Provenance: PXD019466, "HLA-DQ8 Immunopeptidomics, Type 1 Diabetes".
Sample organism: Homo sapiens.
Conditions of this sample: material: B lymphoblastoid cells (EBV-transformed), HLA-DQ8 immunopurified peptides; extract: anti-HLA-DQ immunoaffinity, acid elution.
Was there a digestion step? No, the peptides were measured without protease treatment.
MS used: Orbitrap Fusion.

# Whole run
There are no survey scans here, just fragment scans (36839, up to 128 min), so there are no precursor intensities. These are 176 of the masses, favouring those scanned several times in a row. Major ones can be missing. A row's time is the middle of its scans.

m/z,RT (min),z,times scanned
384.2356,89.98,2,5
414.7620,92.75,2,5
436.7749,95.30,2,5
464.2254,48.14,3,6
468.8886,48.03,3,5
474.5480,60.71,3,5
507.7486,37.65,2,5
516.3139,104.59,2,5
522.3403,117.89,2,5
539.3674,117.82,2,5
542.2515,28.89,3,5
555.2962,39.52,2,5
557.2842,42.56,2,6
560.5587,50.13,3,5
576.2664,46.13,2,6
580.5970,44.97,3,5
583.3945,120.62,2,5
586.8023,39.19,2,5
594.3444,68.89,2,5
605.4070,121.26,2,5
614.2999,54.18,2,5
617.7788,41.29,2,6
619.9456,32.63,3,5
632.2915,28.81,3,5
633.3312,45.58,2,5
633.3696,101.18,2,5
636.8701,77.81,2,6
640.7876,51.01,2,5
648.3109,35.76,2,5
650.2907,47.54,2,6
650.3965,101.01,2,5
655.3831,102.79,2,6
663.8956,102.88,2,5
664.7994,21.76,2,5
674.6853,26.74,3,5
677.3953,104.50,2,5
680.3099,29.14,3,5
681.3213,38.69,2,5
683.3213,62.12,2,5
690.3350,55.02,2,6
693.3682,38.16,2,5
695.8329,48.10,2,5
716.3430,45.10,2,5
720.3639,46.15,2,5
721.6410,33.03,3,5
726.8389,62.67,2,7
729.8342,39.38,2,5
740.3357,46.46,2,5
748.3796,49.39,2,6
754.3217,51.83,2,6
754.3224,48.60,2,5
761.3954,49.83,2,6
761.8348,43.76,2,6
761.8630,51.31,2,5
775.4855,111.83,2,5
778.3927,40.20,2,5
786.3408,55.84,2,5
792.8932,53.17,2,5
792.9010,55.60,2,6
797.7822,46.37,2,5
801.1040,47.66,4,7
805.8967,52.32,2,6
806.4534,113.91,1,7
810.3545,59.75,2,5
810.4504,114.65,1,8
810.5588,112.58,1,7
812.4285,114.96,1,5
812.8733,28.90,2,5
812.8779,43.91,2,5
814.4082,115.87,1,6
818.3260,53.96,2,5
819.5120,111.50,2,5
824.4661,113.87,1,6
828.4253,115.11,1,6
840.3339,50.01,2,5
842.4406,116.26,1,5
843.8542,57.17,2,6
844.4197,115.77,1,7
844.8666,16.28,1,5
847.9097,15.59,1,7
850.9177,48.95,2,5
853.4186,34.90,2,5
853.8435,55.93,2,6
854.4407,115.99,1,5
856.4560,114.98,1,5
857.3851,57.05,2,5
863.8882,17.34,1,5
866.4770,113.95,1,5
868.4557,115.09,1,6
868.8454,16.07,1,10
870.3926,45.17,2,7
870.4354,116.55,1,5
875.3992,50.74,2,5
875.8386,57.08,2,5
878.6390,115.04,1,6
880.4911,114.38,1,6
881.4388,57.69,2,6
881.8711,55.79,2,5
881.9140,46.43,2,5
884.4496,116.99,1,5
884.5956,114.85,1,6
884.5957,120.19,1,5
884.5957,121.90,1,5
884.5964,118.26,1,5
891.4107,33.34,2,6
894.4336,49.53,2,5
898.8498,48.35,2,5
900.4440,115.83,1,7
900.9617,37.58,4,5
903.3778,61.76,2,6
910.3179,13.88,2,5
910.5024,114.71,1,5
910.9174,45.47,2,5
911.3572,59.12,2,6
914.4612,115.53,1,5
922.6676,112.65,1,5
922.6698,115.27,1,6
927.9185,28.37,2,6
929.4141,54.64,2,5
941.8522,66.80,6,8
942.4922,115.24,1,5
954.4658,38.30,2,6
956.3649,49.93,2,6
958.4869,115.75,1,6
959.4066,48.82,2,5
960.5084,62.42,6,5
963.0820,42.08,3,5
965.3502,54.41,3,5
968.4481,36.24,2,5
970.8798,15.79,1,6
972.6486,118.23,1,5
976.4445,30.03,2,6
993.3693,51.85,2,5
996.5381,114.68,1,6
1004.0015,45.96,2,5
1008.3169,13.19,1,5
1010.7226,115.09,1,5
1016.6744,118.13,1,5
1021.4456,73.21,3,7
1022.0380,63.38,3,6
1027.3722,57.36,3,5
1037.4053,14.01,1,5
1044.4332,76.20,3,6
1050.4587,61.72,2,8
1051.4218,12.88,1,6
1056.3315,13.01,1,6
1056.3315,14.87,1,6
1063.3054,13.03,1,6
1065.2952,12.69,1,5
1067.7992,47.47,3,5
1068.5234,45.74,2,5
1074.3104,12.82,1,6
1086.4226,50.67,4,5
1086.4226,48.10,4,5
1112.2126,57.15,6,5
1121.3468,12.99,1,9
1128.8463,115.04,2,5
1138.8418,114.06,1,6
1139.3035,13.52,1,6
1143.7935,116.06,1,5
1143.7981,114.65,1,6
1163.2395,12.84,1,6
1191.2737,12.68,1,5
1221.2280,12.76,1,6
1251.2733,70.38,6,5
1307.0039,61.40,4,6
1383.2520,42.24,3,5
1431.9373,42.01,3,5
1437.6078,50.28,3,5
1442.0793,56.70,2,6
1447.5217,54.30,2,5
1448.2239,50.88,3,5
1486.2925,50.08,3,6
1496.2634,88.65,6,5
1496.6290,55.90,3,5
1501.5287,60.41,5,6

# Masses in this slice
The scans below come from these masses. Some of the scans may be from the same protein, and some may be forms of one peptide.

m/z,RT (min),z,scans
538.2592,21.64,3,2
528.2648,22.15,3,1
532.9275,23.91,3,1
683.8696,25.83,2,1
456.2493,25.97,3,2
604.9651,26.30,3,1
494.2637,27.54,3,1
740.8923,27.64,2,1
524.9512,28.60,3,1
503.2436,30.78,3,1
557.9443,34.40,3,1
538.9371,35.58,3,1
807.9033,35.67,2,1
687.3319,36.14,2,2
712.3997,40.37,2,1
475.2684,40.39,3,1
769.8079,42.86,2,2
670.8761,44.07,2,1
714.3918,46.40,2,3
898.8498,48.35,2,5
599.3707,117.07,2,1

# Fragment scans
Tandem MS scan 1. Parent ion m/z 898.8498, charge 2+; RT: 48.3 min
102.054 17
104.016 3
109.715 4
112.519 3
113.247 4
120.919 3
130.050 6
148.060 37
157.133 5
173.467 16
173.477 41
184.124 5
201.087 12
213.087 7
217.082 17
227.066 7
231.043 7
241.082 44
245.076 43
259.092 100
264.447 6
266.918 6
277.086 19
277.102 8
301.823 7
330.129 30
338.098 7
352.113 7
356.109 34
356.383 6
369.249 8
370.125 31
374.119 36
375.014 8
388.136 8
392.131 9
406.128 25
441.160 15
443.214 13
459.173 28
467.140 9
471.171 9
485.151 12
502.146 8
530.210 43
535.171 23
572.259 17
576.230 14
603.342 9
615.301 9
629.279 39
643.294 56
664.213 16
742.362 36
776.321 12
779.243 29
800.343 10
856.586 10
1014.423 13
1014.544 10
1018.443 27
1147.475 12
Proposed peptide: IAEEEAVM(ox)EEEEDEE
Confidence: high, 99%
From: Next to BRCA1 gene 1 protein (NBR1, Q14596)
Peak annotations: 102.054 -> imm(E), 130.050 -> y(1)-H2O, 148.060 -> y(1), 157.133 -> a(2), 259.092 -> y(2)-H2O, 277.102 -> y(2), 330.129 -> internal AEE, 370.125 -> internal EEE-H2O, 374.119 -> y(3)-H2O, 388.136 -> internal EEE, 392.131 -> y(3), 406.128 -> internal M(ox)EE, 443.214 -> b(4), 459.173 -> internal AEEE, 535.171 -> internal M(ox)EEE, 572.259 -> b(5), 615.301 -> a(6), 643.294 -> b(6), 742.362 -> b(7), 1018.443 -> b(9), 1147.475 -> b(10)

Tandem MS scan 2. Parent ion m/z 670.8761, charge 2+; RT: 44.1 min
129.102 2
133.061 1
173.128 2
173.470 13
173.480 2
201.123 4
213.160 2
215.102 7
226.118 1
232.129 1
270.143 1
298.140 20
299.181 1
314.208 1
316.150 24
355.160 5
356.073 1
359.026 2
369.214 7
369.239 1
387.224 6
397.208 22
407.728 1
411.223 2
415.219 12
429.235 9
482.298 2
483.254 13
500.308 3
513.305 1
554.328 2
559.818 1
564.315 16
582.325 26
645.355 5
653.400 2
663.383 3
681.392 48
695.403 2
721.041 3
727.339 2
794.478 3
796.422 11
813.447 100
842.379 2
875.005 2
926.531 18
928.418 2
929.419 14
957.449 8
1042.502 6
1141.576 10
Proposed peptide: VDTVIPAGEKVVN
Confidence: high, 99%
From: Peptidyl-glycine alpha-amidating monooxygenase (PAM, P19021)
Peak annotations: 133.061 -> y(1), 173.128 -> internal TV-CO, 201.123 -> internal TV, 213.160 -> internal VI, 215.102 -> b(2), 226.118 -> internal PAG, 232.129 -> y(2), 298.140 -> b(3)-H2O, 314.208 -> internal TVI, 316.150 -> b(3), 355.160 -> internal PAGE, 387.224 -> a(4), 397.208 -> b(4)-H2O, 415.219 -> b(4), 429.235 -> internal DTVI, 483.254 -> internal PAGEK, 513.305 -> y(10)²⁺, 582.325 -> internal PAGEKV, 645.355 -> y(6), 796.422 -> y(8)-NH3, 813.447 -> y(8), 926.531 -> y(9)

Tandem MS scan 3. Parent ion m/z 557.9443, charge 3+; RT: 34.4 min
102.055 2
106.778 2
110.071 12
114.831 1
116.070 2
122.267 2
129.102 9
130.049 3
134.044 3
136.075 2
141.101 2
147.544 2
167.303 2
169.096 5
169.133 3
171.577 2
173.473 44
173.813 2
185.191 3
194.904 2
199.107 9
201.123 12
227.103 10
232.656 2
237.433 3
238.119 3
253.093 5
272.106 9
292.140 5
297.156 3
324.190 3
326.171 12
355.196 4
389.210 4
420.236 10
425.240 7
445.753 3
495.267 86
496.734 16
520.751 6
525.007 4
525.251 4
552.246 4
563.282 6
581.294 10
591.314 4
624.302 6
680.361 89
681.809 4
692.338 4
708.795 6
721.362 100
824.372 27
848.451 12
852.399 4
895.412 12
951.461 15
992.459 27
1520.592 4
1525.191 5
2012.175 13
Proposed peptide: VPIDPSAPACPEPGHKG
Confidence: high, 99%
From: Protein orai-2 (ORAI2, Q96SN7)
Peak annotations: 102.055 -> imm(E), 110.071 -> imm(H), 141.101 -> internal AP-CO, 169.096 -> internal AP, 169.133 -> a(2), 199.107 -> internal PE-CO, 227.103 -> internal PE, 272.106 -> internal PAC, 292.140 -> internal PGH, 326.171 -> internal PID, 420.236 -> internal PGHK, 425.240 -> b(4), 495.267 -> y(5), 496.734 -> y(10)²⁺, 581.294 -> internal PIDPSA, 591.314 -> b(6)-H2O, 680.361 -> b(7), 681.809 -> y(14)²⁺, 721.362 -> y(7), 824.372 -> y(8), 848.451 -> b(9), 895.412 -> y(9), 951.461 -> b(10), 992.459 -> y(10)

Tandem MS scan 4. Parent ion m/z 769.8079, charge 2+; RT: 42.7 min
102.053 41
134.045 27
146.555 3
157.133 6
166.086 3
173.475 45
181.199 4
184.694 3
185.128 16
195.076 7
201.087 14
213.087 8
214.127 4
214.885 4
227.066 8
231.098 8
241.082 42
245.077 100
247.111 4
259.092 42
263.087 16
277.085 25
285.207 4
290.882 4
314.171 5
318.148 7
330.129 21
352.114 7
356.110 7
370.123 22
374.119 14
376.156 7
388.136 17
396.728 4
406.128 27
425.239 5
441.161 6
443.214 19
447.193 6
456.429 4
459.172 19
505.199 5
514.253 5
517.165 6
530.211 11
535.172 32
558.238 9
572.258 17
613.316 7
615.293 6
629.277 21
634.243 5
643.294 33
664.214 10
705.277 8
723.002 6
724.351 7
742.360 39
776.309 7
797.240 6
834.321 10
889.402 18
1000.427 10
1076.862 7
Against scan 1, this peptide measures about 258.08 Da lighter. Recurring here: that scan's b(4), b(5), b(6) and b(7). Shifted by that mass: that scan's b(10) to 889.402 (b(8) here), y(3) to 134.045 (y(1) here).
Proposed peptide: IAEEEAVM(ox)EEEED
Confidence: high, 99%
From: Next to BRCA1 gene 1 protein (NBR1, Q14596)
Peak annotations: 134.045 -> y(1), 157.133 -> a(2), 185.128 -> b(2), 245.077 -> y(2)-H2O, 263.087 -> y(2), 314.171 -> b(3), 318.148 -> internal AVM(ox), 330.129 -> internal AEE, 370.123 -> internal EEE-H2O, 374.119 -> y(3)-H2O, 376.156 -> internal VM(ox)E, 388.136 -> internal EEE, 406.128 -> internal M(ox)EE, 443.214 -> b(4), 447.193 -> internal EAVM(ox), 459.172 -> internal AEEE, 505.199 -> internal VM(ox)EE, 535.172 -> internal M(ox)EEE, 572.258 -> b(5), 643.294 -> b(6), 724.351 -> b(7)-H2O, 742.360 -> b(7), 889.402 -> b(8), 1000.427 -> b(9)-H2O

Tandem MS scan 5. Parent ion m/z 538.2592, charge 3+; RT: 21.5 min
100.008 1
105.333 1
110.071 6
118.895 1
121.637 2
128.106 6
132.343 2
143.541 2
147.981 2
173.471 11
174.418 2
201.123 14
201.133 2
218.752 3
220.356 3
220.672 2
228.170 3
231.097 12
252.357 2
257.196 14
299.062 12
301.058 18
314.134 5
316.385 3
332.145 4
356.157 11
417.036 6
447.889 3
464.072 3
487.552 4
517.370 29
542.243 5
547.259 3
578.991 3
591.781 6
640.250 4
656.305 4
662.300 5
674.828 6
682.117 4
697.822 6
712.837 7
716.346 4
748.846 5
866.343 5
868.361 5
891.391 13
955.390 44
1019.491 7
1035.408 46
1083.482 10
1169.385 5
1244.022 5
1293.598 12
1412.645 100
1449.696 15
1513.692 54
Proposed peptide: VTTEVKSVEM(ox)HHEA
Confidence: high, 99%
From: Elongation factor 1-alpha 1 (EEF1A1, P68104) (or a close relative)
Peak annotations: 110.071 -> imm(H), 201.123 -> b(2), 228.170 -> internal VK, 231.097 -> internal TE, 314.134 -> internal TTE-H2O, 332.145 -> internal TTE, 356.157 -> y(3), 542.243 -> y(9)²⁺, 591.781 -> y(10)²⁺, 640.250 -> y(5), 656.305 -> y(11)²⁺, 697.822 -> y(12)-H2O²⁺, 868.361 -> y(7), 891.391 -> y(8)-CH4SO, 955.390 -> y(8), 1019.491 -> y(9)-CH4SO, 1083.482 -> y(9), 1293.598 -> y(11)-H2O, 1412.645 -> y(12), 1449.696 -> y(13)-CH4SO, 1513.692 -> y(13)

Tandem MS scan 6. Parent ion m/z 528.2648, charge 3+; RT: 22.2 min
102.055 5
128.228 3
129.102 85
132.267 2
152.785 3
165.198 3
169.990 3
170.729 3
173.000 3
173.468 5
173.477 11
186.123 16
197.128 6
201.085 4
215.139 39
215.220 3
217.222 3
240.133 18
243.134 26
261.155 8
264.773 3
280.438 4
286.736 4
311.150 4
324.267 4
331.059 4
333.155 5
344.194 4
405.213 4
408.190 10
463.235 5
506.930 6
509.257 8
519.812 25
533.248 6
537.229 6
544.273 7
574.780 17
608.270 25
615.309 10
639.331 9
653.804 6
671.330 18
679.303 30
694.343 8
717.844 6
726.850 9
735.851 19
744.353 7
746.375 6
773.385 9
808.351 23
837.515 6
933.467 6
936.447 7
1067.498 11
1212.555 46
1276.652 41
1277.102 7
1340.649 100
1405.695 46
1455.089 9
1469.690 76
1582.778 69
Proposed peptide: IEKFEKEAAEM(ox)GKG
Confidence: high, 99%
From: Elongation factor 1-alpha 1 (EEF1A1, P68104) (or a close relative)
Peak annotations: 102.055 -> imm(E), 186.123 -> y(2)-H2O, 201.085 -> internal EA, 215.139 -> a(2), 243.134 -> b(2), 261.155 -> y(3), 344.194 -> y(4)-CH4SO, 405.213 -> internal EKF, 408.190 -> y(4), 506.930 -> precursor-CH4SO³⁺, 533.248 -> y(10)²⁺, 537.229 -> y(5), 544.273 -> y(6)-CH4SO, 608.270 -> y(6), 615.309 -> y(7)-CH4SO, 679.303 -> y(7), 744.353 -> y(8)-CH4SO, 808.351 -> y(8), 936.447 -> y(9), 1212.555 -> y(11), 1276.652 -> y(12)-CH4SO, 1340.649 -> y(12), 1405.695 -> y(13)-CH4SO, 1469.690 -> y(13), 1582.778 -> precursor

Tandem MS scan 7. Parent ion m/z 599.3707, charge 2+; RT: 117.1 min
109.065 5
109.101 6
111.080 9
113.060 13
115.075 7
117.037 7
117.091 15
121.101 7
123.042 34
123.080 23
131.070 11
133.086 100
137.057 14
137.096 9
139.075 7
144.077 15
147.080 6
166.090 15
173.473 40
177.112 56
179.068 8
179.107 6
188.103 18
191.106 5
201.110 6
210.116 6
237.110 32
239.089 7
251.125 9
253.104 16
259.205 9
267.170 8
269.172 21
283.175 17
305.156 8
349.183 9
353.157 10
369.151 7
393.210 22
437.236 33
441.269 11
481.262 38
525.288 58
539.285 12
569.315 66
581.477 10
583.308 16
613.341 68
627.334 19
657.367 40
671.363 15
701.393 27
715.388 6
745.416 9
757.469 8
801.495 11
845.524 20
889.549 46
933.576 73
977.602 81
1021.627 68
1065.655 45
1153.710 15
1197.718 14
Proposed peptide: no reliable match

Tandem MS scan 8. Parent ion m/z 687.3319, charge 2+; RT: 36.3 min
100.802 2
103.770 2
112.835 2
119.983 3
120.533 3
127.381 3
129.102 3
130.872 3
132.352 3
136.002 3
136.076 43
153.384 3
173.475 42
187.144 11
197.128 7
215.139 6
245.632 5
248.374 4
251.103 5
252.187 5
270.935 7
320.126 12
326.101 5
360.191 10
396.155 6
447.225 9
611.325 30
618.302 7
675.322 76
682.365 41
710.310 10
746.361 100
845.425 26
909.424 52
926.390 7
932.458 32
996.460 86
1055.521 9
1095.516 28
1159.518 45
Proposed peptide: ITYSYAGARAPM(ox)G
Confidence: high, 99%
From: Low-density lipoprotein receptor-related protein 10 (LRP10, Q7Z4F1)
Peak annotations: 136.076 -> imm(Y), 187.144 -> a(2), 197.128 -> b(2)-H2O, 215.139 -> b(2), 251.103 -> internal YS, 320.126 -> y(3), 360.191 -> b(3)-H2O, 447.225 -> b(4)-H2O, 611.325 -> y(7)-CH4SO, 618.302 -> y(6), 675.322 -> y(7), 682.365 -> y(8)-CH4SO, 746.361 -> y(8), 845.425 -> y(9)-CH4SO, 909.424 -> y(9), 932.458 -> y(10)-CH4SO, 996.460 -> y(10), 1095.516 -> y(11)-CH4SO, 1159.518 -> y(11)

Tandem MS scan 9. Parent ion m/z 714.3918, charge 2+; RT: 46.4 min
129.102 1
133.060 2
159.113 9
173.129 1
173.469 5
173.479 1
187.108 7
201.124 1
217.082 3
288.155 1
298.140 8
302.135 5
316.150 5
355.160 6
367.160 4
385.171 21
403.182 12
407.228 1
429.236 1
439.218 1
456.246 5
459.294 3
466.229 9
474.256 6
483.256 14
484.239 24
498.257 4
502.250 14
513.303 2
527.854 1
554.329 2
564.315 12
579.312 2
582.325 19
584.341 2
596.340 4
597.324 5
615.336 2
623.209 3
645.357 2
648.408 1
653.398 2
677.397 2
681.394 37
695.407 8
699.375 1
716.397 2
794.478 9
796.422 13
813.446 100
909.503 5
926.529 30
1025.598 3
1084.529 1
Compared with scan 2, the neutral mass is about 87.03 Da heavier. The peaks in common include scan 2's y(1), y(6), y(8), y(9) and y(10)²⁺. Moved by the same mass: scan 2's b(2) to 302.135 (b(3) here), b(3) to 403.182 (b(4) here), b(4) to 502.250 (b(5) here).
Proposed peptide: SVDTVIPAGEKVVN
Confidence: high, 99%
From: Peptidyl-glycine alpha-amidating monooxygenase (PAM, P19021)
Peak annotations: 133.060 -> y(1), 159.113 -> a(2), 173.129 -> internal TV-CO, 187.108 -> b(2), 201.124 -> internal TV, 217.082 -> internal DT, 298.140 -> internal VDT-H2O, 302.135 -> b(3), 316.150 -> internal VDT, 355.160 -> internal PAGE, 385.171 -> b(4)-H2O, 403.182 -> b(4), 407.228 -> y(8)²⁺, 429.236 -> internal DTVI, 459.294 -> y(4), 474.256 -> a(5), 483.256 -> internal PAGEK, 484.239 -> b(5)-H2O, 502.250 -> b(5), 513.303 -> y(10)²⁺, 582.325 -> internal PAGEKV, 597.324 -> b(6)-H2O, 615.336 -> b(6), 645.357 -> y(6), 716.397 -> y(7), 796.422 -> y(8)-NH3, 813.446 -> y(8), 909.503 -> y(9)-NH3, 926.529 -> y(9), 1025.598 -> y(10)

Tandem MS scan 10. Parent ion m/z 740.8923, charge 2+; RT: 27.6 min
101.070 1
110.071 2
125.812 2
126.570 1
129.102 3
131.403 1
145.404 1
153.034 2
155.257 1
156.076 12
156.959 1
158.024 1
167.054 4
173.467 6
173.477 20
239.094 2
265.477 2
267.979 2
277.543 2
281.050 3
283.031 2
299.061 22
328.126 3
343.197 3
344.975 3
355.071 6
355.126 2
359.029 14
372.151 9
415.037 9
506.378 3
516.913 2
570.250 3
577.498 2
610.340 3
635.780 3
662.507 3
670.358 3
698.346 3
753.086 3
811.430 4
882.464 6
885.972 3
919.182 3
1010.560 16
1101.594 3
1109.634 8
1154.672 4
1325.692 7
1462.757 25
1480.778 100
Proposed peptide: NEQVKAIKELGDH
Confidence: high, 99%
From: Ferritin heavy chain (FTH1, P02794)
Peak annotations: 101.070 -> imm(Q), 110.071 -> imm(H), 156.076 -> y(1), 328.126 -> y(3), 355.126 -> b(3)-NH3, 372.151 -> b(3), 570.250 -> y(5), 610.340 -> y(11)-H2O²⁺, 670.358 -> b(6), 698.346 -> y(6), 811.430 -> y(7), 882.464 -> y(8), 1010.560 -> y(9), 1109.634 -> y(10), 1325.692 -> b(12), 1480.778 -> precursor

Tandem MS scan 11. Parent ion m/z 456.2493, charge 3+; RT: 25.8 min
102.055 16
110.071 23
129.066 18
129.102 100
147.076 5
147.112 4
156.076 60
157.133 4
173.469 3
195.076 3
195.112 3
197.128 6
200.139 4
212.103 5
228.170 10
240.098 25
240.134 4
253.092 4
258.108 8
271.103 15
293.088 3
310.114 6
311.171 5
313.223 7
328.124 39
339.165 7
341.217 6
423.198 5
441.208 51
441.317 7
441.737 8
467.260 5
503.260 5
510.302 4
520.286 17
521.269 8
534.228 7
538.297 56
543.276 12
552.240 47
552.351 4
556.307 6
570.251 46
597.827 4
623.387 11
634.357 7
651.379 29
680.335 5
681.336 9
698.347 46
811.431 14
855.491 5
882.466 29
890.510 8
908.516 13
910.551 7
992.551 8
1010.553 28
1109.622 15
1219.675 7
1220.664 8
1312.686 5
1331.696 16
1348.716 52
Against scan 10, this peptide measures about 114.04 Da lighter. Recurring here: scan 10's y(1), y(3), y(5), y(6), y(7), y(8), y(9) and y(10). Shifted by that mass: that scan's b(3) to 258.108 (b(2) here), b(6) to 556.307 (b(5) here).
Proposed peptide: EQVKAIKELGDH
Confidence: high, 99%
From: Ferritin heavy chain (FTH1, P02794)
Peak annotations: 102.055 -> a(1), 110.071 -> imm(H), 156.076 -> y(1), 200.139 -> internal KA, 212.103 -> y(4)-H2O²⁺, 228.170 -> internal VK, 240.098 -> b(2)-H2O, 253.092 -> y(2)-H2O, 258.108 -> b(2), 271.103 -> y(2), 310.114 -> y(3)-H2O, 313.223 -> internal KAI, 328.124 -> y(3), 339.165 -> b(3)-H2O, 423.198 -> y(4)-H2O, 441.208 -> y(4), 441.317 -> internal KAIK, 441.737 -> y(8)²⁺, 467.260 -> b(4)-H2O, 538.297 -> b(5)-H2O, 552.240 -> y(5)-H2O, 556.307 -> b(5), 570.251 -> y(5), 651.379 -> b(6)-H2O, 680.335 -> y(6)-H2O, 698.347 -> y(6), 811.431 -> y(7), 882.466 -> y(8), 908.516 -> b(8)-H2O, 992.551 -> y(9)-H2O, 1010.553 -> y(9), 1109.622 -> y(10), 1219.675 -> y(11)-H2O, 1220.664 -> y(11)-NH3

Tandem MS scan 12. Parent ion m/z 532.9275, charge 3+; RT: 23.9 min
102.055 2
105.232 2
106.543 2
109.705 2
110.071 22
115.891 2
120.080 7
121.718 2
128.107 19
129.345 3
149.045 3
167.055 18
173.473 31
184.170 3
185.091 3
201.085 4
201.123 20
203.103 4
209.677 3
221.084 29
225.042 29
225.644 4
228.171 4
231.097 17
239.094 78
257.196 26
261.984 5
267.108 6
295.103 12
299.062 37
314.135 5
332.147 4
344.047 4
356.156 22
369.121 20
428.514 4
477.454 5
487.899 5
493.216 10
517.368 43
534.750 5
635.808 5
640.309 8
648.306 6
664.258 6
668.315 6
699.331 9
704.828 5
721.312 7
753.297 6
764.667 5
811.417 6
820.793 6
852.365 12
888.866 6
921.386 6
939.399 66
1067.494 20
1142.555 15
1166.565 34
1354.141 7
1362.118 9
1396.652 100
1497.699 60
Against scan 5, this peptide measures about 16.00 Da lighter. Recurring here: that scan's b(2) and y(3). Shifted by that mass, divided by the ion's charge: that scan's y(7) to 852.365, y(8) to 939.399, y(9) to 1067.494, y(11)²⁺ to 648.306, y(12) to 1396.652.
Proposed peptide: VTTEVKSVEMHHEA
Confidence: high, 99%
From: Elongation factor 1-alpha 1 (EEF1A1, P68104) (or a close relative)
Peak annotations: 102.055 -> imm(E), 110.071 -> imm(H), 185.091 -> internal TT-H2O, 201.085 -> y(2)-H2O, 201.123 -> b(2), 203.103 -> internal TT, 228.171 -> internal VK, 231.097 -> internal TE, 267.108 -> internal HE, 314.135 -> internal TTE-H2O, 332.147 -> internal TTE, 356.156 -> y(3), 493.216 -> y(4), 648.306 -> y(11)²⁺, 753.297 -> y(6), 852.365 -> y(7), 921.386 -> y(8)-H2O, 939.399 -> y(8), 1067.494 -> y(9), 1166.565 -> y(10), 1396.652 -> y(12), 1497.699 -> y(13)

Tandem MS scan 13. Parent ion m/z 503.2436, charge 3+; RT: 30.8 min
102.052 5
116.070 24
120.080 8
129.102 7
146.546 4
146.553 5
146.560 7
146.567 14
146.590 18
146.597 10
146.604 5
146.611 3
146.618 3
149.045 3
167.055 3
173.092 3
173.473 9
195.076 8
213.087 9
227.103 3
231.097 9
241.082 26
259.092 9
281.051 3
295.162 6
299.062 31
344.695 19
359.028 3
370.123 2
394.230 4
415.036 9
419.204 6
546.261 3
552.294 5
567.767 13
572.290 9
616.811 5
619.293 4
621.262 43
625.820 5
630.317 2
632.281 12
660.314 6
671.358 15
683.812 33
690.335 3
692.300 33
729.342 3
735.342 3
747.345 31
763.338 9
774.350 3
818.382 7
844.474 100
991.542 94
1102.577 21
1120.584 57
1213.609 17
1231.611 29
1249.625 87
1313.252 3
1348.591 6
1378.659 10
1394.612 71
Proposed peptide: EEEEFGVVGNRSR
Confidence: high, 99%
From: EF-hand calcium-binding domain-containing protein 14 (EFCAB14, O75071)
Peak annotations: 120.080 -> imm(F), 231.097 -> a(2), 241.082 -> b(2)-H2O, 259.092 -> b(2), 295.162 -> y(5)²⁺, 344.695 -> y(6)²⁺, 370.123 -> b(3)-H2O, 394.230 -> y(7)²⁺, 572.290 -> y(5)-NH3, 671.358 -> y(6)-NH3, 844.474 -> y(8), 991.542 -> y(9), 1102.577 -> y(10)-H2O, 1120.584 -> y(10), 1231.611 -> y(11)-H2O, 1249.625 -> y(11), 1378.659 -> y(12)

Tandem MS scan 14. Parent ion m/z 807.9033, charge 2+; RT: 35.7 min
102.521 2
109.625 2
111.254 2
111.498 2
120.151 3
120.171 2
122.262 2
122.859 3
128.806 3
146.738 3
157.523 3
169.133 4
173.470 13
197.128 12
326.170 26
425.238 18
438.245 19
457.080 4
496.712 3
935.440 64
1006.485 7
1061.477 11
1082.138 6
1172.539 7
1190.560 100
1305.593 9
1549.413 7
Relative to scan 3, the neutral mass is about 57.02 Da lighter. Shared peaks include scan 3's b(4). Moved by the same mass: scan 3's y(5) to 438.245 (y(4) here), y(10) to 935.440 (y(9) here).
Proposed peptide: VPIDPSAPACPEPGHK
Confidence: fairly high, 90%
From: Protein orai-2 (ORAI2, Q96SN7)
Peak annotations: 169.133 -> a(2), 197.128 -> b(2), 326.170 -> internal PID, 425.238 -> b(4), 438.245 -> y(4), 935.440 -> y(9), 1006.485 -> y(10), 1190.560 -> y(12), 1305.593 -> y(13)

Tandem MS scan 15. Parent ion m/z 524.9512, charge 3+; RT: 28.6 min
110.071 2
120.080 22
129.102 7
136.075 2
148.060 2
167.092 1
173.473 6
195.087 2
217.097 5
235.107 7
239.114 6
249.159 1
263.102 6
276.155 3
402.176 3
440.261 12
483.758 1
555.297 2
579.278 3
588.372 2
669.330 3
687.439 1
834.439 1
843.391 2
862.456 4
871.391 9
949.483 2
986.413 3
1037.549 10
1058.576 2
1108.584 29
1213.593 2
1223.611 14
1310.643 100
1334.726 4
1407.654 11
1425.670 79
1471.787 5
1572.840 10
Proposed peptide: THYLNEQVKAIKE
Confidence: fairly high, 90%
From: Ferritin heavy chain (FTH1, P02794)
Peak annotations: 110.071 -> imm(H), 136.075 -> imm(Y), 148.060 -> y(1), 239.114 -> b(2), 276.155 -> y(2), 402.176 -> b(3), 588.372 -> y(5), 687.439 -> y(6), 1058.576 -> y(9), 1334.726 -> y(11), 1471.787 -> y(12), 1572.840 -> precursor
Likely co-fragmented peptide: FDSDAASPRGEPRAP (3+), giving 263.102 -> b(2), 440.261 -> y(4), 1037.549 -> y(10), 1108.584 -> y(11), 1223.611 -> y(12), 1310.643 -> y(13), 1425.670 -> y(14)

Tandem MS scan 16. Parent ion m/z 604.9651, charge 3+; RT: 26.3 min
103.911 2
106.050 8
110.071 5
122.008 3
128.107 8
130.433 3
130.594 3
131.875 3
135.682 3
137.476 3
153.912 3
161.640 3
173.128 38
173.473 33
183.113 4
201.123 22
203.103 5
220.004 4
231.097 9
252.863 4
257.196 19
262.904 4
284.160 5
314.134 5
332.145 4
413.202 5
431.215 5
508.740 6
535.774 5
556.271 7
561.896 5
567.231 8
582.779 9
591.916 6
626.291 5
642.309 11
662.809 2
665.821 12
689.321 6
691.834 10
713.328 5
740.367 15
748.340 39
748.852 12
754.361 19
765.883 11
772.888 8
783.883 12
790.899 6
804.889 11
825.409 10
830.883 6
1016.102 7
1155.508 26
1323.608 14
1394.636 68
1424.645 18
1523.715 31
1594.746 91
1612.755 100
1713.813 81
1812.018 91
Against scan 5, the neutral mass is about 200.12 Da heavier. The peaks in common include that scan's b(2). Shifted by that mass, divided by the ion's charge: that scan's y(3) to 556.271 (y(5) here), y(8) to 1155.508 (y(10) here), y(9)²⁺ to 642.309 (y(11)²⁺ here), y(10)²⁺ to 691.834 (y(12)²⁺ here), y(12) to 1612.755 (y(14) here).
Proposed peptide: VTTEVKSVEM(ox)HHEALS
Confidence: high, 99%
From: Elongation factor 1-alpha 1 (EEF1A1, P68104) (or a close relative)
Peak annotations: 106.050 -> y(1), 110.071 -> imm(H), 173.128 -> a(2), 183.113 -> b(2)-H2O, 201.123 -> b(2), 203.103 -> internal TT, 231.097 -> internal TE, 284.160 -> b(3)-H2O, 314.134 -> internal TTE-H2O, 332.145 -> internal TTE, 413.202 -> b(4)-H2O, 431.215 -> b(4), 556.271 -> y(5), 642.309 -> y(11)²⁺, 689.321 -> b(12)-NH3²⁺, 691.834 -> y(12)²⁺, 1155.508 -> y(10), 1523.715 -> b(13), 1594.746 -> b(14), 1612.755 -> y(14), 1713.813 -> y(15)

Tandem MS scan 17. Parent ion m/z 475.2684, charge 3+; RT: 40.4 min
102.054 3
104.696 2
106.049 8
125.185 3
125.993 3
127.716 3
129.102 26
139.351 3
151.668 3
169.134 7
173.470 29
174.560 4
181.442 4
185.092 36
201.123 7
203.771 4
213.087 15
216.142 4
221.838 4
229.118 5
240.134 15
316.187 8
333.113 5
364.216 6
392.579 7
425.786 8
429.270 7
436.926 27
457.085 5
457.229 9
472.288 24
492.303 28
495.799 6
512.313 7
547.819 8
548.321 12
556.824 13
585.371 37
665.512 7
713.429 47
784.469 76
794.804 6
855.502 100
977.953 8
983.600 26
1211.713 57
Proposed peptide: DPVEKAAQLRPIS
Confidence: high, 99%
From: EF-hand calcium-binding domain-containing protein 14 (EFCAB14, O75071)
Peak annotations: 102.054 -> imm(E), 106.049 -> y(1), 185.092 -> a(2), 201.123 -> y(2)-H2O, 213.087 -> b(2), 229.118 -> internal VE, 316.187 -> y(3), 436.926 -> y(12)³⁺, 472.288 -> y(4), 492.303 -> y(9)²⁺, 547.819 -> y(10)-H2O²⁺, 556.824 -> y(10)²⁺, 585.371 -> y(5), 713.429 -> y(6), 784.469 -> y(7), 855.502 -> y(8), 983.600 -> y(9), 1211.713 -> y(11)

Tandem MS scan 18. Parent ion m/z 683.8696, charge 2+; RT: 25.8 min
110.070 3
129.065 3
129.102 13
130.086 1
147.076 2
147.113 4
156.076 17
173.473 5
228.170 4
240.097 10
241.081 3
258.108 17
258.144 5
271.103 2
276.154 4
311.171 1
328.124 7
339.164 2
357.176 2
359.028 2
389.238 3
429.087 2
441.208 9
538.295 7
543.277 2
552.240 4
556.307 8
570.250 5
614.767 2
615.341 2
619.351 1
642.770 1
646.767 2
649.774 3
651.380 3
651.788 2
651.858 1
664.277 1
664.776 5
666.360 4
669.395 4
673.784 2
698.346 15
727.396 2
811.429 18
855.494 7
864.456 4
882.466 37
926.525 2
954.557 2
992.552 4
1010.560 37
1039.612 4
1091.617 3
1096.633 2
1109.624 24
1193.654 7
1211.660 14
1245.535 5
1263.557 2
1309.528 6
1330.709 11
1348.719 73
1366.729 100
Same neutral mass as scan 11, at another charge and at about the same time. Shared peaks include that scan's y(3), y(4), y(5), y(6), y(7), y(8), y(9) and y(10).
Proposed peptide: EQVKAIKELGDH
Confidence: high, 99%
From: Ferritin heavy chain (FTH1, P02794)
Peak annotations: 110.070 -> imm(H), 156.076 -> y(1), 228.170 -> internal VK, 240.097 -> b(2)-H2O, 241.081 -> b(2)-NH3, 258.108 -> b(2), 258.144 -> internal KE, 271.103 -> y(2), 328.124 -> y(3), 339.164 -> b(3)-H2O, 357.176 -> b(3), 441.208 -> y(4), 538.295 -> b(5)-H2O, 552.240 -> y(5)-H2O, 556.307 -> b(5), 570.250 -> y(5), 619.351 -> y(11)²⁺, 651.380 -> b(6)-H2O, 669.395 -> b(6), 698.346 -> y(6), 811.429 -> y(7), 864.456 -> y(8)-H2O, 882.466 -> y(8), 926.525 -> b(8), 992.552 -> y(9)-H2O, 1010.560 -> y(9), 1039.612 -> b(9), 1091.617 -> y(10)-H2O, 1096.633 -> b(10), 1109.624 -> y(10), 1193.654 -> b(11)-H2O, 1211.660 -> b(11), 1366.729 -> precursor

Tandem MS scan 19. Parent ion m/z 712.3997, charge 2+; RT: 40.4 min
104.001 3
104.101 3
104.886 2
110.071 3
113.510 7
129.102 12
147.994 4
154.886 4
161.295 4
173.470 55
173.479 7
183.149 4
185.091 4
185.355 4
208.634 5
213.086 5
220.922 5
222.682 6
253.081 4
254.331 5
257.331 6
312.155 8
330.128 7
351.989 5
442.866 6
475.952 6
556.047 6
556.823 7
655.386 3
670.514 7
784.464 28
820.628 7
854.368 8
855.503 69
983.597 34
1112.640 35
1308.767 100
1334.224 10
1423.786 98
The same neutral mass as scan 17, in a different charge state and at about the same time. The peaks in common include that scan's b(2), y(7), y(8), y(9) and y(10)²⁺.
Proposed peptide: DPVEKAAQLRPIS
Confidence: high, 99%
From: EF-hand calcium-binding domain-containing protein 14 (EFCAB14, O75071)
Peak annotations: 185.091 -> a(2), 213.086 -> b(2), 312.155 -> b(3), 556.823 -> y(10)²⁺, 784.464 -> y(7), 855.503 -> y(8), 983.597 -> y(9), 1112.640 -> y(10), 1308.767 -> y(12), 1423.786 -> precursor

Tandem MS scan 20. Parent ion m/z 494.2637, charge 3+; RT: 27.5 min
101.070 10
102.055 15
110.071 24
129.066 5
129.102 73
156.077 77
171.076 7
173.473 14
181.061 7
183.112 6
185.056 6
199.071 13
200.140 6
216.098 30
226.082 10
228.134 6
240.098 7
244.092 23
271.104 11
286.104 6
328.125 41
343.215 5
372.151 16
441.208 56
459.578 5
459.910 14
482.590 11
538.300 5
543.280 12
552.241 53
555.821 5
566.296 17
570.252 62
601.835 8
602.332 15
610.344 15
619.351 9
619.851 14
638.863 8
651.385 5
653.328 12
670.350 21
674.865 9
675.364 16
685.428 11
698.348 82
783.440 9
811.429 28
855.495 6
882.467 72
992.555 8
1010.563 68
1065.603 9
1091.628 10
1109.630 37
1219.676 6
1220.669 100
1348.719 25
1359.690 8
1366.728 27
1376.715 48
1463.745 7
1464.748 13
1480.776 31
The same neutral mass as scan 10, at another charge and at about the same time. Shared peaks include scan 10's y(1), y(3), y(5), y(6), y(7), y(8), y(9) and y(10).
Proposed peptide: NEQVKAIKELGDH
Confidence: high, 99%
From: Ferritin heavy chain (FTH1, P02794)
Peak annotations: 101.070 -> imm(Q), 102.055 -> imm(E), 110.071 -> imm(H), 156.077 -> y(1), 200.140 -> internal KA, 216.098 -> a(2), 226.082 -> b(2)-H2O, 228.134 -> internal QV, 244.092 -> b(2), 271.104 -> y(2), 328.125 -> y(3), 372.151 -> b(3), 441.208 -> y(4), 552.241 -> y(5)-H2O, 570.252 -> y(5), 610.344 -> y(11)-H2O²⁺, 619.351 -> y(11)²⁺, 653.328 -> b(6)-NH3, 670.350 -> b(6), 674.865 -> y(12)-H2O²⁺, 698.348 -> y(6), 783.440 -> b(7), 811.429 -> y(7), 882.467 -> y(8), 992.555 -> y(9)-H2O, 1010.563 -> y(9), 1091.628 -> y(10)-H2O, 1109.630 -> y(10), 1219.676 -> y(11)-H2O, 1220.669 -> y(11)-NH3, 1348.719 -> y(12)-H2O, 1366.728 -> y(12), 1480.776 -> precursor

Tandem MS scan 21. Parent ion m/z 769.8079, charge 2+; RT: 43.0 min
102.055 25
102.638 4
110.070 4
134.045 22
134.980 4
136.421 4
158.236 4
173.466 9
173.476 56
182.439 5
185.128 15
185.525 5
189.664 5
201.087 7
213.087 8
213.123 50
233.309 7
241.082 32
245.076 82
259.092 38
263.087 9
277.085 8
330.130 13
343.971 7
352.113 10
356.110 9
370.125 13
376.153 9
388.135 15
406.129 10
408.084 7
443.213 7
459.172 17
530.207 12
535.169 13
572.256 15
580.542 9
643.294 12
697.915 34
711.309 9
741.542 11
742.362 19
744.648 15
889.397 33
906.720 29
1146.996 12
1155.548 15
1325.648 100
The same precursor as scan 4 and at about the same time. Recurring here: that scan's b(2), b(4), b(5), b(6), b(7), b(8), y(1) and y(2).
Proposed peptide: IAEEEAVM(ox)EEEED
Confidence: high, 99%
From: Next to BRCA1 gene 1 protein (NBR1, Q14596)
Peak annotations: 102.055 -> imm(E), 134.045 -> y(1), 185.128 -> b(2), 245.076 -> y(2)-H2O, 263.087 -> y(2), 330.130 -> internal AEE, 370.125 -> internal EEE-H2O, 376.153 -> internal VM(ox)E, 388.135 -> internal EEE, 406.129 -> internal M(ox)EE, 443.213 -> b(4), 459.172 -> internal AEEE, 535.169 -> internal M(ox)EEE, 572.256 -> b(5), 643.294 -> b(6), 742.362 -> b(7), 889.397 -> b(8)

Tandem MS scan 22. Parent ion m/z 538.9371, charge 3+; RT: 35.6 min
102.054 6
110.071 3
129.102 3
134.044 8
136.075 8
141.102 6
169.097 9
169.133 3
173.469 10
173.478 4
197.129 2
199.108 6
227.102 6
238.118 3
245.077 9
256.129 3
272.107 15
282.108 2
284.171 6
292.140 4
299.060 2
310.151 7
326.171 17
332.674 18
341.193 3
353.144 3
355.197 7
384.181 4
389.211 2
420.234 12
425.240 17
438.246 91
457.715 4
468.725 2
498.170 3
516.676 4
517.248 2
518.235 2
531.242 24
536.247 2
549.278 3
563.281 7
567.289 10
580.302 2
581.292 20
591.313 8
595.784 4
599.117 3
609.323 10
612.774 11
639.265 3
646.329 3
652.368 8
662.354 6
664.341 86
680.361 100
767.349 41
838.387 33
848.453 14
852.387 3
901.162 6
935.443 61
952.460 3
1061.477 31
The same neutral mass as scan 14, at another charge and at about the same time. The peaks in common include that scan's b(2), b(4), y(4) and y(9).
Proposed peptide: VPIDPSAPACPEPGHK
Confidence: high, 98%
From: Protein orai-2 (ORAI2, Q96SN7)
Peak annotations: 102.054 -> imm(E), 110.071 -> imm(H), 129.102 -> y(1)-H2O, 141.102 -> internal AP-CO, 169.097 -> internal AP, 169.133 -> a(2), 197.129 -> b(2), 199.108 -> internal PE-CO, 227.102 -> internal PE, 238.118 -> internal PSA-H2O, 256.129 -> internal PSA, 272.107 -> internal PAC, 284.171 -> y(2), 292.140 -> internal PGH, 326.171 -> internal PID, 332.674 -> y(6)²⁺, 341.193 -> y(3), 384.181 -> y(7)²⁺, 420.234 -> y(4)-H2O, 425.240 -> b(4), 438.246 -> y(4), 518.235 -> internal PEPGH, 549.278 -> y(5)-H2O, 567.289 -> y(5), 581.292 -> internal PIDPSA, 591.313 -> b(6)-H2O, 595.784 -> y(12)²⁺, 609.323 -> b(6), 646.329 -> y(6)-H2O, 652.368 -> a(7), 662.354 -> b(7)-H2O, 664.341 -> y(6), 680.361 -> b(7), 767.349 -> y(7), 838.387 -> y(8), 848.453 -> b(9), 935.443 -> y(9)

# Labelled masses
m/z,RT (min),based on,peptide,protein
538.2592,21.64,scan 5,VTTEVKSVEM(ox)HHEA,EEF1A1 (or a close relative)
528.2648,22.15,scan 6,IEKFEKEAAEM(ox)GKG,EEF1A1 (or a close relative)
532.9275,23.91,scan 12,VTTEVKSVEMHHEA,EEF1A1 (or a close relative)
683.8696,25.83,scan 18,EQVKAIKELGDH,FTH1
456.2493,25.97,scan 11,EQVKAIKELGDH,FTH1
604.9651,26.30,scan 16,VTTEVKSVEM(ox)HHEALS,EEF1A1 (or a close relative)
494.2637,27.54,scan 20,NEQVKAIKELGDH,FTH1
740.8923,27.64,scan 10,NEQVKAIKELGDH,FTH1
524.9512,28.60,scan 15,THYLNEQVKAIKE,FTH1
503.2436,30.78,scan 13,EEEEFGVVGNRSR,EFCAB14
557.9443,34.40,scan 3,VPIDPSAPACPEPGHKG,ORAI2
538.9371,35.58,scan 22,VPIDPSAPACPEPGHK,ORAI2
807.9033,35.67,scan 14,VPIDPSAPACPEPGHK,ORAI2
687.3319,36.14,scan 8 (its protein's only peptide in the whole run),ITYSYAGARAPM(ox)G,LRP10 (rests on one peptide)
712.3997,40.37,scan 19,DPVEKAAQLRPIS,EFCAB14
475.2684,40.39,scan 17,DPVEKAAQLRPIS,EFCAB14
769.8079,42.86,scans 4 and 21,IAEEEAVM(ox)EEEED,NBR1
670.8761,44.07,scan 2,VDTVIPAGEKVVN,PAM
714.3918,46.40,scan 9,SVDTVIPAGEKVVN,PAM
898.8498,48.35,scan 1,IAEEEAVM(ox)EEEEDEE,NBR1
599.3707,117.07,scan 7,unlabelled,-

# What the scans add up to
- Scans 1, 4 and 21: 2 peptides of Next to BRCA1 gene 1 protein (NBR1, Q14596). These scans cover residues 695-709 of its 966 residues.
- Scans 2 and 9: 2 peptides of Peptidyl-glycine alpha-amidating monooxygenase (PAM, P19021). These scans cover residues 204-217 of its 973 residues.
- Scans 3, 14 and 22: 2 peptides of Protein orai-2 (ORAI2, Q96SN7). These scans cover residues 7-23 of its 254 residues.
- Scans 5, 6, 12 and 16: 3 peptides of Elongation factor 1-alpha 1 (EEF1A1, P68104). These scans cover residues 39-52 and 285-300 of its 462 residues. Each could also come from a close relative.
- Scans 10, 11, 15, 18 and 20: 3 peptides of Ferritin heavy chain (FTH1, P02794). These scans cover residues 136-152 of its 183 residues.
- Scans 13, 17 and 19: 2 peptides of EF-hand calcium-binding domain-containing protein 14 (EFCAB14, O75071). These scans cover residues 47-59 and 417-429 of its 495 residues.